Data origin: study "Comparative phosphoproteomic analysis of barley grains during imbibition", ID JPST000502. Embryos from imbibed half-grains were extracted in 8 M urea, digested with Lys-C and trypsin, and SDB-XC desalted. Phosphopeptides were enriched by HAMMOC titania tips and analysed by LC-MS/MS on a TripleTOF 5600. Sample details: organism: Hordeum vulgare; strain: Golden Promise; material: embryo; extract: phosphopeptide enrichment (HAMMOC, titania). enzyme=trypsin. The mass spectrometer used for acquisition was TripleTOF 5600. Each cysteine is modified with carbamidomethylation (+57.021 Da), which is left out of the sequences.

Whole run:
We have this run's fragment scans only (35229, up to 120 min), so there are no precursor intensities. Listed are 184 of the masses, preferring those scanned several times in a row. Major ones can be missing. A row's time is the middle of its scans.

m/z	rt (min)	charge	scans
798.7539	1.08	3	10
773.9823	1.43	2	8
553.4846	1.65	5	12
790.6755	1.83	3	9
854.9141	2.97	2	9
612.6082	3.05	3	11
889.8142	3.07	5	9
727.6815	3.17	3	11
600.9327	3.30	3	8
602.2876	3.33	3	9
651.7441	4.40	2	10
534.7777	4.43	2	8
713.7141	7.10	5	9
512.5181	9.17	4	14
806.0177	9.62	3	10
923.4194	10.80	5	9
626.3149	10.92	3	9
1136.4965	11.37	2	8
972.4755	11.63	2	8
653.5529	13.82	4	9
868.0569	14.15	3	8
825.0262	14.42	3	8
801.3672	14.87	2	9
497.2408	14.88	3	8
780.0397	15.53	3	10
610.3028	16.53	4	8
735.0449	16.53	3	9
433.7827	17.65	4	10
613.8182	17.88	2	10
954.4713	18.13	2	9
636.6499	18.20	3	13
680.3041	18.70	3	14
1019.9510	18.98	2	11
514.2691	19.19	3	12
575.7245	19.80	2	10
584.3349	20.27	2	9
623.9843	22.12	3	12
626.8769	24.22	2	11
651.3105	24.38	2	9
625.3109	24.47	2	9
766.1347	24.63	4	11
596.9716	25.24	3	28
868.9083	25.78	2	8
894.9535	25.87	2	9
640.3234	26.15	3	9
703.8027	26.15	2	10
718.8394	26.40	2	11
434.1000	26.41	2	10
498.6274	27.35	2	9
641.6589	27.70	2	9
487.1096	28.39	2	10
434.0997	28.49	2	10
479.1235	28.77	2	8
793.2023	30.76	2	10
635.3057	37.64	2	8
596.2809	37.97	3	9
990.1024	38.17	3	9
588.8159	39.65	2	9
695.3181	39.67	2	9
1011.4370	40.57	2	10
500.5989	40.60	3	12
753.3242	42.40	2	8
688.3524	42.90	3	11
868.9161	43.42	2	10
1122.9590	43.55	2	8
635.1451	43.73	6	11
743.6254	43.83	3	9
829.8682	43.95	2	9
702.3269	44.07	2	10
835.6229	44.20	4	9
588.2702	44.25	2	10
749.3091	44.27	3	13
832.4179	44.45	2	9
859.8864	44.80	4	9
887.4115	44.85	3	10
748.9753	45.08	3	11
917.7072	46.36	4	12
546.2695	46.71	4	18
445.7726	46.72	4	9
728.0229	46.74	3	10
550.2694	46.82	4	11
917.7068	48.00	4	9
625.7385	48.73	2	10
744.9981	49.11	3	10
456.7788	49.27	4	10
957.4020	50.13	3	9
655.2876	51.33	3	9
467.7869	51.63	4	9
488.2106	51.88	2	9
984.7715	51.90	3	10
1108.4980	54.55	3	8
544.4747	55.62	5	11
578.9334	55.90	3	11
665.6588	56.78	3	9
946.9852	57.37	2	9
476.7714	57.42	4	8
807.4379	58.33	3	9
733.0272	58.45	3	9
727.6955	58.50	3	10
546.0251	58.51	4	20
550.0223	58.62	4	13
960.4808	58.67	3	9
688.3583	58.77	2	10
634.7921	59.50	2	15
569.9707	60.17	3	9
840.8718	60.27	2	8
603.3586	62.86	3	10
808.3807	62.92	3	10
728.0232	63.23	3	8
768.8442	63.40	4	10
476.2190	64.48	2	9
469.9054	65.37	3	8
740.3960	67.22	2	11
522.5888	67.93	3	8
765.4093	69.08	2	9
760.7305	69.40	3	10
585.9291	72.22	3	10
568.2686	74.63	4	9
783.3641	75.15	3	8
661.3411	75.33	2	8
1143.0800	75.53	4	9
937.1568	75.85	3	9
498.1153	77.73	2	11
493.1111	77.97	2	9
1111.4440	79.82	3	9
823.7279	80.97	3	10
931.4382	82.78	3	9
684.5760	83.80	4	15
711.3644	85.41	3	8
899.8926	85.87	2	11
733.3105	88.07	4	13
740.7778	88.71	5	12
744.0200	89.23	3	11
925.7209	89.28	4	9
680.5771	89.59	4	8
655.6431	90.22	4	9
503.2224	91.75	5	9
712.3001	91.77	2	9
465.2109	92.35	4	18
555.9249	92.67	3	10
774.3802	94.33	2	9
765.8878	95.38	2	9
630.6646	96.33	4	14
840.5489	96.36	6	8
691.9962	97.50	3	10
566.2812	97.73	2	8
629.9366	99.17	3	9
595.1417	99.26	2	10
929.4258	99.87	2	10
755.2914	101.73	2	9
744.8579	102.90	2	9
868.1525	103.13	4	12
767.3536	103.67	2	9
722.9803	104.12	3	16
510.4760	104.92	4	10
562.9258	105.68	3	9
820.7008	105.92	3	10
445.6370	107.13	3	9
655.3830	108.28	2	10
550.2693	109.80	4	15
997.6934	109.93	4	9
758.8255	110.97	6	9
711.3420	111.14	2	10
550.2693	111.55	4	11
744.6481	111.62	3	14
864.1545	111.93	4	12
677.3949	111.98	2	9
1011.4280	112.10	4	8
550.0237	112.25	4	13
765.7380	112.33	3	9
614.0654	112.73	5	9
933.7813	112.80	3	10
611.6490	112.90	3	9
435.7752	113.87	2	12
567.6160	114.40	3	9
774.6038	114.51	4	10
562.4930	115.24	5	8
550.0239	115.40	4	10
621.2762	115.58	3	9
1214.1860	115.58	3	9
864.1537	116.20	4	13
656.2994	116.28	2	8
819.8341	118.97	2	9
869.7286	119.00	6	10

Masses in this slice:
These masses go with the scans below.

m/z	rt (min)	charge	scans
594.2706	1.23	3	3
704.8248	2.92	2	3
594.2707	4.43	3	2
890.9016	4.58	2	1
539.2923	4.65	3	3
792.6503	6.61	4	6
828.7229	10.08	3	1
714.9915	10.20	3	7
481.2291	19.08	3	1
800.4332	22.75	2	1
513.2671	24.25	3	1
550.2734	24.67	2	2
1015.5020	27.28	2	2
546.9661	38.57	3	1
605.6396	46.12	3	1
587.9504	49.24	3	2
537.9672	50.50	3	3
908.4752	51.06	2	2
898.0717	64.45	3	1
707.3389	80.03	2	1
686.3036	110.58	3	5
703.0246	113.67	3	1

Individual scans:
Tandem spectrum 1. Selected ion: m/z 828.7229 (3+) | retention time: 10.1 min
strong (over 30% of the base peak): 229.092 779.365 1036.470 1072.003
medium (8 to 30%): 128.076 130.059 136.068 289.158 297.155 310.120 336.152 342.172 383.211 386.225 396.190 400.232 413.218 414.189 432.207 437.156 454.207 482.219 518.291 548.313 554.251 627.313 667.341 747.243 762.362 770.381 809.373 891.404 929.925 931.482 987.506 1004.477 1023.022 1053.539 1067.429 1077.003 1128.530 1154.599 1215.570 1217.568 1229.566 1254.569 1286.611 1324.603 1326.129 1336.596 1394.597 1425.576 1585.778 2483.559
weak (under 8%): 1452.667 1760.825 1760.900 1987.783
Explained peaks: b2 229.092; internal-PAQ 297.155; b3 342.172; b4-NH3 396.190; b4 413.218; y5 518.291; b15-NH3++ 770.381; y16++ 929.925; y19-H3PO4++ 987.506; y20-H3PO4++ 1023.022; y19++ 1036.470; y20++ 1072.003; y21++ 1128.530; y11-H3PO4 1154.599; b12-NH3 1215.570; y13 1452.667; y16-H3PO4 1760.825
Best candidate: NNLAGGVYNETVRPAQS(+79.97)DGSVQK
Estimated probability: 45%
Could also be: NNLAGGVY(+79.97)NETVRPAQSDGSVQK, 35%; NNLAGGVYNET(+79.97)VRPAQSDGSVQK, 5%

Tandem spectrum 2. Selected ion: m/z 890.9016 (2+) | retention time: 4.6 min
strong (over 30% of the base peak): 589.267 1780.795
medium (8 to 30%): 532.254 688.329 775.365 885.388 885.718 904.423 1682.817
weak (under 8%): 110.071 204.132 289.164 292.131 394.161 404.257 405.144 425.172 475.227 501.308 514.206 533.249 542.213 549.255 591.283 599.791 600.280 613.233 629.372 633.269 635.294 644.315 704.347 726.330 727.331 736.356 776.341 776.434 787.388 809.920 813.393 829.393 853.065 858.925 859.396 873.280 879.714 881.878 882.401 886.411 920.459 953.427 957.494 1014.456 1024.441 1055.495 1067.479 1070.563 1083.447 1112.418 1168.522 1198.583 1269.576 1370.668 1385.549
Explained peaks: H immonium 110.071; y2 204.132; y4 404.257; b4 405.144; b5 542.213; b6 613.233; y7 704.347; b7 726.330; y8-H3PO4 787.388; prec-H2O++ 881.878; prec-NH3++ 882.401; y8 885.388; y10-H3PO4 957.494; y10 1055.495
Best candidate: DAAM(+15.99)HALGLT(+79.97)GDQTVGK
Estimated probability: 75%
Could also be: DAAM(+15.99)HALGLTGDQT(+79.97)VGK, 25%

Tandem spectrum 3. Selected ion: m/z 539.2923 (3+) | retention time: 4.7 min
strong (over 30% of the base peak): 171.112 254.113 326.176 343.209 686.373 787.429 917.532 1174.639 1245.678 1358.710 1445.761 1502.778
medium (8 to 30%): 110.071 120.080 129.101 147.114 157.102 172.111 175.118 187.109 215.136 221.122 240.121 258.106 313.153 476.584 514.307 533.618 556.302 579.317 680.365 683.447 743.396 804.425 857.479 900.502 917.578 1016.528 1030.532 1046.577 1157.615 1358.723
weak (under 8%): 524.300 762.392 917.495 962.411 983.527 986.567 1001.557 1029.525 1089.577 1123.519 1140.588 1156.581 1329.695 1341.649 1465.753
Explained peaks: F immonium 120.080; b2 171.112; y3++ 172.111; y1 175.118; internal-P(+15.99)AQ 313.153; y3-NH3 326.176; y3 343.209; prec-NH3+++ 533.618; y10-NH3++ 579.317; y6-NH3 686.373; y7-NH3 787.429; y8-NH3 900.502; y8 917.532; y9 1046.577; y10-NH3 1157.615; y10 1174.639; y11 1245.678; y12 1358.723; y13 1445.761; y14 1502.778
Best candidate: LGSP(+15.99)AQELTFGRPAR
Estimated probability: 85%
Could also be: other, 15%

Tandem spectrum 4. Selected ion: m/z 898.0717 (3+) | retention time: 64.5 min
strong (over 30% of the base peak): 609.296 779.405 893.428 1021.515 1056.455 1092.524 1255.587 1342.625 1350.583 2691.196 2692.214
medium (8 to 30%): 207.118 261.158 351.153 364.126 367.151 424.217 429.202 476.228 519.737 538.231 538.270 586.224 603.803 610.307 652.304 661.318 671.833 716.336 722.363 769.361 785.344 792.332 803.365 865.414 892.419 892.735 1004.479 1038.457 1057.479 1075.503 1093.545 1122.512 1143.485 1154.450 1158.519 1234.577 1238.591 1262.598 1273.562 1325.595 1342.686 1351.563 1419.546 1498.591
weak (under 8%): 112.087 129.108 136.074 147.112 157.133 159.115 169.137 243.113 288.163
Explained peaks: Y immonium 136.074; y1 147.112; y2 261.158; internal-S(+79.97)PV 364.126; y3 424.217; y4 538.270; y5 609.296; y12++ 671.833; b7 716.336; y7 779.405; b8-H2O 785.344; b8 803.365; prec-H3PO4+++ 865.414; y9-NH3 1004.479; y9 1021.515; b11-H3PO4 1056.455; y10-NH3 1075.503; y10 1092.524; b11 1154.450; y11-NH3 1238.591; y11 1255.587; b24++ 1273.562; y12-NH3 1325.595; y12 1342.625; b13 1350.583; prec 2692.214
Best candidate: SLSFGHSSPSS(+79.97)PVSYAQNGLANYNK
Estimated probability: 70%
Could also be: SLSFGHSSPS(+79.97)SPVSYAQNGLANYNK, 25%

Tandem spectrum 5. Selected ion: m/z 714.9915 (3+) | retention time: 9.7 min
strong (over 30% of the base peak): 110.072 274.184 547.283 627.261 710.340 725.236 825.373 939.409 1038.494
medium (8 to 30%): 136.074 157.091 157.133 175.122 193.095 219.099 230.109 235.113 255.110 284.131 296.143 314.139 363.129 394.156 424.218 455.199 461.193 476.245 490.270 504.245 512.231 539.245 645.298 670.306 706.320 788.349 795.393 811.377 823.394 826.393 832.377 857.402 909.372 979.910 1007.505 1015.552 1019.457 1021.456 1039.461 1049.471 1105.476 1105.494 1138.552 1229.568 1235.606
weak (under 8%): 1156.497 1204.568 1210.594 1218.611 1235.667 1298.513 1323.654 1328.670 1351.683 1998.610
Explained peaks: H immonium 110.072; Y immonium 136.074; a2 157.133; y1 175.122; y4-NH3++ 230.109; y2 274.184; y4 476.245; b5 490.270; y5 547.283; y6 710.340; internal-PHAHS(+79.97)D 725.236; b8-H3PO4 811.377; y7 825.373; b8 909.372; y8 939.409; y17++ 979.910; b10-H3PO4 1007.505; y9-NH3 1021.456; y9 1038.494; b10 1105.476; b11 1204.568
Best candidate: ALPHAHS(+79.97)DPVVNDYASDVR
Estimated probability: 99%

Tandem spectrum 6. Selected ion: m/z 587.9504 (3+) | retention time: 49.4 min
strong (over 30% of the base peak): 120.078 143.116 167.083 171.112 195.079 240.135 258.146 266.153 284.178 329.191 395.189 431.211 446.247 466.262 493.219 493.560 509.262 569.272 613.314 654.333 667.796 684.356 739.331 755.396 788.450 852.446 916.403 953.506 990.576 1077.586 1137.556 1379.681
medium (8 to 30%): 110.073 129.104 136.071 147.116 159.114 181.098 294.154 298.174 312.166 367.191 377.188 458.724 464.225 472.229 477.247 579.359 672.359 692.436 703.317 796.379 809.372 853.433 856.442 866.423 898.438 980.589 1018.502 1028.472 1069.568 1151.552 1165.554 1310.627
Explained peaks: H immonium 110.073; F immonium 120.078; a2 143.116; b2 171.112; b3-H2O 240.135; b3 258.146; y3-NH3 312.166; y3 329.191; y9++ 477.247; y11-H3PO4++ 569.272; y5 613.314; y13-H3PO4++ 654.333; y12++ 667.796; y6 684.356; y13++ 703.317; y7 755.396; y15++ 796.379; y8 856.442; y9 953.506; y11-H3PO4 1137.556
Best candidate: GLSVAVDS(+79.97)PTAAFHPGR
Estimated probability: 99%

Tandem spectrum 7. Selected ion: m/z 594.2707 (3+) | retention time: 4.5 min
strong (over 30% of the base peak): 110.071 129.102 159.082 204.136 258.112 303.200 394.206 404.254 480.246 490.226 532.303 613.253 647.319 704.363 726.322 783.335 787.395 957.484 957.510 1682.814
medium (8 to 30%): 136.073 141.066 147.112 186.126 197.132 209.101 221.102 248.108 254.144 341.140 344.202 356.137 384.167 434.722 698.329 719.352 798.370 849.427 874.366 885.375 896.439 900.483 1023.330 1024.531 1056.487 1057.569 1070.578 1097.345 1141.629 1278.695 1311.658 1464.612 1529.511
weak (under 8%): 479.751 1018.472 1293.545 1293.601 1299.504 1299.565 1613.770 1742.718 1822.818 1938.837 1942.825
Explained peaks: H immonium 110.071; y1-H2O 129.102; y1 147.112; y2-H2O 186.126; y2 204.136; b3 258.112; y3 303.200; internal-AM(+15.99)H 356.137; y8-H3PO4++ 394.206; y4 404.254; y5 532.303; a7 698.329; y7 704.363; b8-CH4SO 719.352; b7 726.322; b8 783.335; y8-H3PO4 787.395; y8 885.375; b9 896.439; y9-H3PO4 900.483; y10-H3PO4 957.510; y11-H3PO4 1070.578; y12-H3PO4 1141.629; y13-H3PO4 1278.695
Best candidate: DAAM(+15.99)HALGLT(+79.97)GDQTVGK
Estimated probability: 99%

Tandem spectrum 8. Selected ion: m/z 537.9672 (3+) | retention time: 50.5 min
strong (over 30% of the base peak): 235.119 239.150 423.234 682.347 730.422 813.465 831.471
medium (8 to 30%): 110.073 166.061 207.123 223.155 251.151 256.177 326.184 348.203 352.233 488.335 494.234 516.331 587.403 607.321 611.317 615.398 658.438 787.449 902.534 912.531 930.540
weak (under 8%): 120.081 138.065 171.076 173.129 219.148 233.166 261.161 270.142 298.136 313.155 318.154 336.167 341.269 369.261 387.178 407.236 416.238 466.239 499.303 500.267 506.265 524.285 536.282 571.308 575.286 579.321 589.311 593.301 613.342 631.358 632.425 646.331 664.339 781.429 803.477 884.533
Explained peaks: H immonium 110.073; F immonium 120.081; internal-PH-CO 207.123; internal-HI-CO 223.155; internal-IF-CO 233.166; internal-PH 235.119; b2-NH3 239.150; internal-HI 251.151; b2 256.177; internal-IF 261.161; internal-TPH-H2O 318.154; y3 326.184; internal-TPH 336.167; a3 341.269; internal-PHI 348.203; b3-NH3 352.233; b3 369.261; b7-H2O++ 407.236; b7++ 416.238; y4 423.234; a4 488.335; b4-NH3 499.303; y5-H2O 506.265; b4 516.331; y5 524.285; a5 587.403; y6-H2O 593.301; y6 611.317; b5 615.398; y7-H2O 664.339; y7 682.347; b6 730.422; y8 781.429; a7 803.477; b7-H2O 813.465; b7 831.471; b8-H2O 912.531; b8 930.540
Best candidate: VRIFVDTVASTPHIG
Estimated probability: 99%

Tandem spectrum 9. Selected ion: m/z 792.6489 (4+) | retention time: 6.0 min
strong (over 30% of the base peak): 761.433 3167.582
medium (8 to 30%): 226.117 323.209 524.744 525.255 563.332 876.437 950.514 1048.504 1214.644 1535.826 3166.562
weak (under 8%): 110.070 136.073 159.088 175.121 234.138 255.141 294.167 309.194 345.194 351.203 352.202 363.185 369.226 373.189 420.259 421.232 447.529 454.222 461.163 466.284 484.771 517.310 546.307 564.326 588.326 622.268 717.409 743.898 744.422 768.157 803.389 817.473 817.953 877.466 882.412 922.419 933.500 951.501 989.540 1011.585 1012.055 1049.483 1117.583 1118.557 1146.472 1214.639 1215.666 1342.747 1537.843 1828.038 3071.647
Explained peaks: H immonium 110.070; y1 175.121; y2-NH3 255.141; b2 294.167; internal-PPK 323.209; y3-NH3 352.202; b3-H3PO4 363.185; y3 369.226; b11+++ 447.529; b3 461.163; y4 466.284; b9-H3PO4++ 524.744; y5-NH3 546.307; y5 563.332; b10++ 622.268; y7 761.433; prec-H3PO4++++ 768.157; y15++ 817.473; b7 882.412; y9 989.540; b9-H3PO4 1048.504; y10 1117.583; b9 1146.472; y11 1214.644; y12 1342.747; y17 1828.038; prec 3167.582
Best candidate: HRS(+79.97)PPRAPS(+79.97)PPPPPPPKPQLDPTPPPPR
Estimated probability: 99%

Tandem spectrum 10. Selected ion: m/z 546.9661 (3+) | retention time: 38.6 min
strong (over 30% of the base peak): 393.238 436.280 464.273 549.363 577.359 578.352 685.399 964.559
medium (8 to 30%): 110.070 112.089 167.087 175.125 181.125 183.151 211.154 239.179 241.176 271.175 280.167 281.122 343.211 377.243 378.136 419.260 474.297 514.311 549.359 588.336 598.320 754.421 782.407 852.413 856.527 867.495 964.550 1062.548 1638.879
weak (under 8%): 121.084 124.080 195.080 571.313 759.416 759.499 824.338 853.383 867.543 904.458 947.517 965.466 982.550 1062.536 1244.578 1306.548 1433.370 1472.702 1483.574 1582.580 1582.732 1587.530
Explained peaks: H immonium 110.070; R-NH3 immonium 112.089; y2-NH3 271.175; b3 393.238; a4 436.280; b4 464.273; y4 474.297; prec-H3PO4+++ 514.311; a5 549.363; y5-NH3 571.313; b5 577.359; y5 588.336; y6 685.399; y7-H3PO4 754.421; y7 852.413; b8-H3PO4 856.527; y8-H3PO4 867.495; y9-H3PO4 964.559; y8 965.466; y9 1062.536; prec 1638.879
Best candidate: RVHAIPLS(+79.97)PNSVLR
Estimated probability: 99%

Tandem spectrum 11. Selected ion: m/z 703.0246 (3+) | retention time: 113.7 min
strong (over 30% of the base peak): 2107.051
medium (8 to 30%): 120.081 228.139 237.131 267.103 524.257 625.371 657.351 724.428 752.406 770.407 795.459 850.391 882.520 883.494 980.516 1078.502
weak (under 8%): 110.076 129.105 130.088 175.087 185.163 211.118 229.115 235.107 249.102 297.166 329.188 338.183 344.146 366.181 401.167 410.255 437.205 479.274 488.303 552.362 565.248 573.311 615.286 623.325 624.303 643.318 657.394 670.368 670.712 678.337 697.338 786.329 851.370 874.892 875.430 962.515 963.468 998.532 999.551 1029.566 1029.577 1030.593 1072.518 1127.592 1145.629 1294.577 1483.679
Explained peaks: F immonium 120.081; y1-NH3 130.088; b2-NH3 211.118; internal-FS 235.107; b3-H3PO4 297.166; internal-DLD 344.146; internal-VHE 366.181; internal-GDLD 401.167; b4-H3PO4 410.255; y4 488.303; b5 565.248; y5 625.371; b13-H3PO4++ 643.318; prec-H3PO4+++ 670.368; b6 678.337; prec-NH3+++ 697.338; y6 724.428; b8-H3PO4 752.406; y7 795.459; b8 850.391; b16++ 874.892; y8 882.520; b9 963.468; b10-H3PO4 980.516; y9 1029.577; b10 1078.502; b11-H3PO4 1127.592; b12-H2O 1294.577; prec 2107.051
Best candidate: ARS(+79.97)LGLGDLDFSAVHEVLK
Estimated probability: 99%

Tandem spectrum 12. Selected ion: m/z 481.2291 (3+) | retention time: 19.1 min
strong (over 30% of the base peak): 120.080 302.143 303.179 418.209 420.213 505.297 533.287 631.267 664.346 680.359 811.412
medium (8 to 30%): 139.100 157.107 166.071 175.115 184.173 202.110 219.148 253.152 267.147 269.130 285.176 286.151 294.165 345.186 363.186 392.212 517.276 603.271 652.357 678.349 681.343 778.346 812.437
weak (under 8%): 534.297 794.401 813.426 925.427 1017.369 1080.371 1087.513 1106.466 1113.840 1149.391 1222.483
Explained peaks: F immonium 120.080; b5-H3PO4++ 267.147; y2-NH3 286.151; b2 294.165; y2 303.179; b3-H3PO4 363.186; y3 418.209; b4-H3PO4 420.213; y4 517.276; b5 631.267; y5 664.346; b6-H3PO4 680.359; b6 778.346; y6-NH3 794.401; y6 811.412; b7 925.427
Best candidate: RHS(+79.97)GIFFVDQR
Estimated probability: 99%

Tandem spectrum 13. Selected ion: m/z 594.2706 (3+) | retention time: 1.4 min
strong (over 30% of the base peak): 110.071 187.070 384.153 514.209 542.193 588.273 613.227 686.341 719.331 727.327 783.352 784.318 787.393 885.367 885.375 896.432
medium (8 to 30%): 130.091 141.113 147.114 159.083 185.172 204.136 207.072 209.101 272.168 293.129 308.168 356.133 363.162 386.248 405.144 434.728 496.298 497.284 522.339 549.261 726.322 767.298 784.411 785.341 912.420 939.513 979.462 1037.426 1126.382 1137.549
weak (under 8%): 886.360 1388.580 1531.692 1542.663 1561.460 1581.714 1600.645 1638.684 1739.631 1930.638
The same precursor as scan 7, but 3 min earlier. A modification may sit on another residue here, which would move the fragments between the two sites. Recurring here: scan 7's b7, b8, b9, y1, y2 and y8.
Explained peaks: H immonium 110.071; y1 147.114; b2 187.070; y2 204.136; y7-NH3++ 384.153; b4 405.144; a5 514.209; b5 542.193; prec-H2O+++ 588.273; y7-H3PO4 686.341; b7 726.322; y7-NH3 767.298; b8 783.352; y7 784.318; y16-H3PO4++ 784.411; y8-H3PO4 787.393; y8 885.375; b9 896.432; b10-H2O 979.462
Best candidate: DAAM(+15.99)HALGLTGDQT(+79.97)VGK
Estimated probability: 99%

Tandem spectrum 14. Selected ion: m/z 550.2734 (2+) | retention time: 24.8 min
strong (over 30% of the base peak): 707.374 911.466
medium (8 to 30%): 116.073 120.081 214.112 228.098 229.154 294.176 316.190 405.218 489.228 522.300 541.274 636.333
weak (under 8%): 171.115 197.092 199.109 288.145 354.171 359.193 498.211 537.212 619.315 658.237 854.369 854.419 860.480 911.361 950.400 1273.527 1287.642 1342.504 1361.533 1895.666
Explained peaks: F immonium 120.081; b3-H2O 228.098; y2 294.176; y3-H2O 405.218; y4 522.300; prec-H2O++ 541.274; y5-NH3 619.315; y5 636.333; y6 707.374; y8 911.466
Best candidate: STGFANVEFK
Estimated probability: 99%

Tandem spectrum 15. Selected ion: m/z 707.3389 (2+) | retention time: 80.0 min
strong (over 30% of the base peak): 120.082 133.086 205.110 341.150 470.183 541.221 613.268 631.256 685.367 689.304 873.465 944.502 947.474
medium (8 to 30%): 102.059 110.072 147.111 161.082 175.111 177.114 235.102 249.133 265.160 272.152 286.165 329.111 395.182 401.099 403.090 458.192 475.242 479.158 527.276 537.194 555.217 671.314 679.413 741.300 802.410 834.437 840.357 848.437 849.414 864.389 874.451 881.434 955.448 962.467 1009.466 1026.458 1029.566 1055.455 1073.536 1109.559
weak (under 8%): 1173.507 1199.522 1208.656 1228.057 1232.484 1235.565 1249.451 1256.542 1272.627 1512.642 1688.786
Explained peaks: b4 341.150; b5 470.183; y3 475.242; b6 541.221; b8 741.300; y6 802.410; b9 840.357; y7 873.465; y8 944.502; y9 1073.536
Best candidate: (-17.03)-QSAAEAAEVVWNR
Estimated probability: 99%

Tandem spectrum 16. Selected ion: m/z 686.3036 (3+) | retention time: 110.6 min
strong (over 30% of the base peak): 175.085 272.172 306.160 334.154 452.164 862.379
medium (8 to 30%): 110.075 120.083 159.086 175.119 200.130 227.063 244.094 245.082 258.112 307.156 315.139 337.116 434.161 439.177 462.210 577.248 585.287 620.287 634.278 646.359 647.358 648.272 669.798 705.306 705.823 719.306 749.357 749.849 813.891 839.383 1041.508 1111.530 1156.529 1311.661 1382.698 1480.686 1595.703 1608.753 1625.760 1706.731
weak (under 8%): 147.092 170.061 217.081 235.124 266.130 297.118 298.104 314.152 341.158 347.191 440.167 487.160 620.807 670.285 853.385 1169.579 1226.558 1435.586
Explained peaks: F immonium 120.083; y1 175.119; internal-QD 244.094; y2 272.172; a2 306.160; b2 334.154; y3 439.177; b3 462.210; b4 577.248; y12-H3PO4++ 585.287; y13-H3PO4++ 620.807; y12++ 634.278; b5 648.272; y13++ 669.798; y14++ 705.306; b6 719.306; y16-H3PO4++ 749.357; y17-H2O++ 853.385; y17++ 862.379; y10-H3PO4 1041.508; y12-H3PO4 1169.579; y14-H3PO4 1311.661; y15-H3PO4 1382.698; y15 1480.686; y16 1595.703; y17-H3PO4 1625.760; y17-NH3 1706.731
Best candidate: FWQDAAAGANASQSGRS(+79.97)PR
Estimated probability: 90%

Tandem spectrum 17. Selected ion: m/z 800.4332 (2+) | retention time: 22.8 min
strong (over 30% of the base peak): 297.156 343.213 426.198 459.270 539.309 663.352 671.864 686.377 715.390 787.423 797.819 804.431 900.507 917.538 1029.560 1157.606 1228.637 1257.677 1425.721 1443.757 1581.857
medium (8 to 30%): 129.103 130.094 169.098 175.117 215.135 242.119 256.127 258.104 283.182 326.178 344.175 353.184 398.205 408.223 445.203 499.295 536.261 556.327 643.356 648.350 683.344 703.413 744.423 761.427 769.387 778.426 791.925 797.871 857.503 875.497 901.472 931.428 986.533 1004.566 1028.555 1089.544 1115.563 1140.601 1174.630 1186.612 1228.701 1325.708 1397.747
Compared with scan 3, this peptide measures about 16.00 Da lighter. The peaks in common include scan 3's y1, y3, y8 and y10.
Explained peaks: internal-PA 169.098; y1 175.117; internal-PAQ 297.156; y3-NH3 326.178; y3 343.213; b5-H2O 408.223; internal-PAQE 426.198; y8++ 459.270; y5-NH3 539.309; y5 556.327; y12-NH3++ 663.352; y12++ 671.864; b7 683.344; y6-NH3 686.377; y6 703.413; y13++ 715.390; y7-NH3 787.423; prec-NH3++ 791.925; y8-NH3 900.507; y8 917.538; y9-H2O 1028.555; y9-NH3 1029.560; y10-NH3 1157.606; y10 1174.630; y11-NH3 1228.637; b12 1257.677; y12-NH3 1325.708; b14 1425.721
Best candidate: LGSPAQELTFGRPAR
Estimated probability: 99%

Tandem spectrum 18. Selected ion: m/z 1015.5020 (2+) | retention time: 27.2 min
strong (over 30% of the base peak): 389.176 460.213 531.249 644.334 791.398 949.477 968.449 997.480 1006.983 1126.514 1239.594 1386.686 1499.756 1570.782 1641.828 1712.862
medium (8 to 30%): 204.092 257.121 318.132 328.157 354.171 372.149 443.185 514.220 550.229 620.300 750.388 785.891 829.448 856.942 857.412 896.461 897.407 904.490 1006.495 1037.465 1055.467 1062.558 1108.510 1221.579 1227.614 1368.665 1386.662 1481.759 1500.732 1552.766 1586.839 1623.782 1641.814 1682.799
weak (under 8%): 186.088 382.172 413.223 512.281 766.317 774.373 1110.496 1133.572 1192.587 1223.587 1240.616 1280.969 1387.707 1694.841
Explained peaks: y2-H2O 186.088; internal-AAAN 328.157; y4-NH3 372.149; y4 389.176; y5-NH3 443.185; y5 460.213; y6-NH3 514.220; y6 531.249; b7 620.300; y7 644.334; y8-NH3 774.373; y8 791.398; b9 897.407; y9 904.490; b10 968.449; prec-H2O++ 1006.495; prec-NH3++ 1006.983; b11-H2O 1037.465; b11 1055.467; y11 1062.558; b12-H2O 1108.510; b12 1126.514; b13-H2O 1221.579; b13 1239.594; b14-H2O 1368.665; b14 1386.662; b15 1499.756; b16-H2O 1552.766; b16 1570.782; b17 1641.828; y18 1682.799; b18-H2O 1694.841; b18 1712.862
Best candidate: ALYGGTGNYASALFLAAANAN
Estimated probability: 99%

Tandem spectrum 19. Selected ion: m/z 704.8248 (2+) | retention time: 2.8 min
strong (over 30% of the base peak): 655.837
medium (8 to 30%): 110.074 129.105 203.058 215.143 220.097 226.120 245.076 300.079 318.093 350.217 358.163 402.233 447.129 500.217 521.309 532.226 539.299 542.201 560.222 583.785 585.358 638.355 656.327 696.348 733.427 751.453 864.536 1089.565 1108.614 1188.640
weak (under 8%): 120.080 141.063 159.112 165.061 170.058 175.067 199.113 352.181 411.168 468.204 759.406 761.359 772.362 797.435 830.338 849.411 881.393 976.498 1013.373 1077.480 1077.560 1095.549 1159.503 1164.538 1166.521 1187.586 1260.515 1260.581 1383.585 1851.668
Explained peaks: H immonium 110.074; internal-DE 245.076; b3-H2O 300.079; b3 318.093; internal-LVH 350.217; internal-DEL 358.163; y4-H3PO4 402.233; b4 447.129; y4 500.217; a5 532.226; y5-H3PO4 539.299; b5-H2O 542.201; b5 560.222; y6-H3PO4 638.355; prec-H3PO4++ 655.837; y7-H3PO4 751.453; b7 772.362; y7 849.411; y8-H3PO4 864.536; b10 1095.549; y10-H3PO4 1108.614; b11-H3PO4 1164.538
Best candidate: DSDELLVHSVS(+79.97)K
Estimated probability: 85%
Could also be: DSDELLVHS(+79.97)VSK, 10%

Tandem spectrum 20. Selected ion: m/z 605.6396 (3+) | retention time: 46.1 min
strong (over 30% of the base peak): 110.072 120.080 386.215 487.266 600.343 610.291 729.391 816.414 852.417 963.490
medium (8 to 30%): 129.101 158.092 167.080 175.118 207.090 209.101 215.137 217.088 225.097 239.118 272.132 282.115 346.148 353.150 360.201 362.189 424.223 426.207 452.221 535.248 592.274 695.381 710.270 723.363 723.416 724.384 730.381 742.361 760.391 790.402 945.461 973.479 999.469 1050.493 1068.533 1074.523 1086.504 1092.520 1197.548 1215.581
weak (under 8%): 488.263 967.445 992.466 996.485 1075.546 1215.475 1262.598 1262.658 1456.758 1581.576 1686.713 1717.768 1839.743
Explained peaks: H immonium 110.072; F immonium 120.080; y1-NH3 158.092; y1 175.118; b2-H2O 207.090; internal-LT 215.137; b2 225.097; y2-NH3 272.132; b3 282.115; b4 353.150; b8++ 362.189; y3 386.215; b5 452.221; y4 487.266; b7-H2O 592.274; y5 600.343; b7 610.291; y13-NH3++ 723.363; y6 729.391; y7 816.414; b9 852.417; y8-H2O 945.461; y8 963.490; b10 999.469; y9-H2O 1074.523; b11 1086.504; y9 1092.520; b12-H2O 1197.548; b12 1215.581; y11 1262.658
Best candidate: HSGAVTGLEFSELTPNR
Estimated probability: 99%

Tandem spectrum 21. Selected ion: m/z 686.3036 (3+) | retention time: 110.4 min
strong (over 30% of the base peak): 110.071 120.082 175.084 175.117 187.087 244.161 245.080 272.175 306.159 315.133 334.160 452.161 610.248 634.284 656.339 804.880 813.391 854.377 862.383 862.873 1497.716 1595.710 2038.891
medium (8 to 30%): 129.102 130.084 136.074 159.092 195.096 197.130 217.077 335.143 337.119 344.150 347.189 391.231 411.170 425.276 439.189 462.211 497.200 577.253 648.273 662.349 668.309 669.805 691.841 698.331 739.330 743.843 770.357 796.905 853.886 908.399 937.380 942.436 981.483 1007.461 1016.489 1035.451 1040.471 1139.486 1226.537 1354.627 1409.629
Same precursor as scan 16 and at about the same time. Shared peaks include scan 16's b3, b5, y1, y2, y12++, y13++, y16 and y17++.
Explained peaks: F immonium 120.082; W immonium 159.092; y1 175.117; y2 272.175; a2 306.159; internal-QDA 315.133; b2 334.160; b3 462.211; y4-H2O 577.253; y12++ 634.284; b5 648.273; y14-H3PO4++ 656.339; y13++ 669.805; y15-H3PO4++ 691.841; y6 739.330; y17-H3PO4++ 813.391; y17++ 862.383; y8-NH3 937.380; y9-H2O 1007.461; y10 1139.486; y14 1409.629; y16-H3PO4 1497.716; y16 1595.710
Best candidate: FWQDAAAGANASQSGRS(+79.97)PR
Estimated probability: 90%
Could also be: FWQDAAAGANASQS(+79.97)GRSPR, 5%

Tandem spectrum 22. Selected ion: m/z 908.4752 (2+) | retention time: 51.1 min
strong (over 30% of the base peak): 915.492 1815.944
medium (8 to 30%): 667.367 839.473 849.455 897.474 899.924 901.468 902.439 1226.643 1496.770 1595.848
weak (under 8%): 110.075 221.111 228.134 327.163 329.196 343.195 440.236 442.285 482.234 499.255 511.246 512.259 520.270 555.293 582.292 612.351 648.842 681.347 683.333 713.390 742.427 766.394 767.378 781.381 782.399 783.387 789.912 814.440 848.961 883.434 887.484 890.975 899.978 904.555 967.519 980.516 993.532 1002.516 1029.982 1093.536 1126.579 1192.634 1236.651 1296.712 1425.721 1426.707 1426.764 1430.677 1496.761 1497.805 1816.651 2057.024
Explained peaks: y2 221.111; internal-GVA 228.134; b4-NH3 482.234; b4 499.255; y5 520.270; b11-NH3++ 555.293; b5 612.351; b13++ 648.842; b6 713.390; b16-NH3++ 789.912; b7 814.440; b17++ 848.961; b8-H2O 897.474; prec-NH3++ 899.978; y10 901.468; b8 915.492; y11 1002.516; b11 1126.579; b13 1296.712; b14 1425.721; b15 1496.770; b16 1595.848; prec 1815.944
Best candidate: NRLDLTTTPGGVAEAVTT
Estimated probability: 99%

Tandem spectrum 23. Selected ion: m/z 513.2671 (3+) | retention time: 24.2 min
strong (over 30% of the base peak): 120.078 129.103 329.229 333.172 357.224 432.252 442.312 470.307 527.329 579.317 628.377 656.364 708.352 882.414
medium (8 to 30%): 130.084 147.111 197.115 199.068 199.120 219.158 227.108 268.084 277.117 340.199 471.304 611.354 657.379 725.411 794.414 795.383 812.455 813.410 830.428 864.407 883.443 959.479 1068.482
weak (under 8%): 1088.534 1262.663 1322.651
Explained peaks: F immonium 120.078; y1-H2O 129.103; y1-NH3 130.084; y1 147.111; internal-EF 277.117; a3 329.229; y3 333.172; b3-NH3 340.199; b3 357.224; y4 432.252; a4 442.312; b4 470.307; b5 527.329; y5 579.317; a6 628.377; b6 656.364; y6 708.352; y7 795.383; b8-NH3 813.410; b8 830.428; y8-H2O 864.407; y8 882.414; b9 959.479; y10 1068.482; b10-H2O 1088.534; b12 1262.663
Best candidate: RSLLGESSEFVGEK
Estimated probability: 99%

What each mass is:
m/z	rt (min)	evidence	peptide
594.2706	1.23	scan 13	DAAM(+15.99)HALGLTGDQT(+79.97)VGK
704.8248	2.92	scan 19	DSDELLVHSVS(+79.97)K (site uncertain)
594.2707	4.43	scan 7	DAAM(+15.99)HALGLT(+79.97)GDQTVGK
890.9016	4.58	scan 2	DAAM(+15.99)HALGLT(+79.97)GDQTVGK (site uncertain)
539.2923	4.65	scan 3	LGSP(+15.99)AQELTFGRPAR
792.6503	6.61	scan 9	HRS(+79.97)PPRAPS(+79.97)PPPPPPPKPQLDPTPPPPR
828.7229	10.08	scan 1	NNLAGGVYNETVRPAQS(+79.97)DGSVQK (site uncertain)
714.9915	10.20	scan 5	ALPHAHS(+79.97)DPVVNDYASDVR
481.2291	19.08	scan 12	RHS(+79.97)GIFFVDQR
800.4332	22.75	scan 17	LGSPAQELTFGRPAR
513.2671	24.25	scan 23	RSLLGESSEFVGEK
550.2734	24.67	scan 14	STGFANVEFK
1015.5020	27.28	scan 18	ALYGGTGNYASALFLAAANAN
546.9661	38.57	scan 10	RVHAIPLS(+79.97)PNSVLR
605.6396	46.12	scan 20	HSGAVTGLEFSELTPNR
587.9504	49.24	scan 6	GLSVAVDS(+79.97)PTAAFHPGR
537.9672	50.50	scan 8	VRIFVDTVASTPHIG
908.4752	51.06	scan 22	NRLDLTTTPGGVAEAVTT
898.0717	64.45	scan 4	SLSFGHSSPSS(+79.97)PVSYAQNGLANYNK (site uncertain)
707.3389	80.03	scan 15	(-17.03)-QSAAEAAEVVWNR
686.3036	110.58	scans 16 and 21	FWQDAAAGANASQSGRS(+79.97)PR
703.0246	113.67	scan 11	ARS(+79.97)LGLGDLDFSAVHEVLK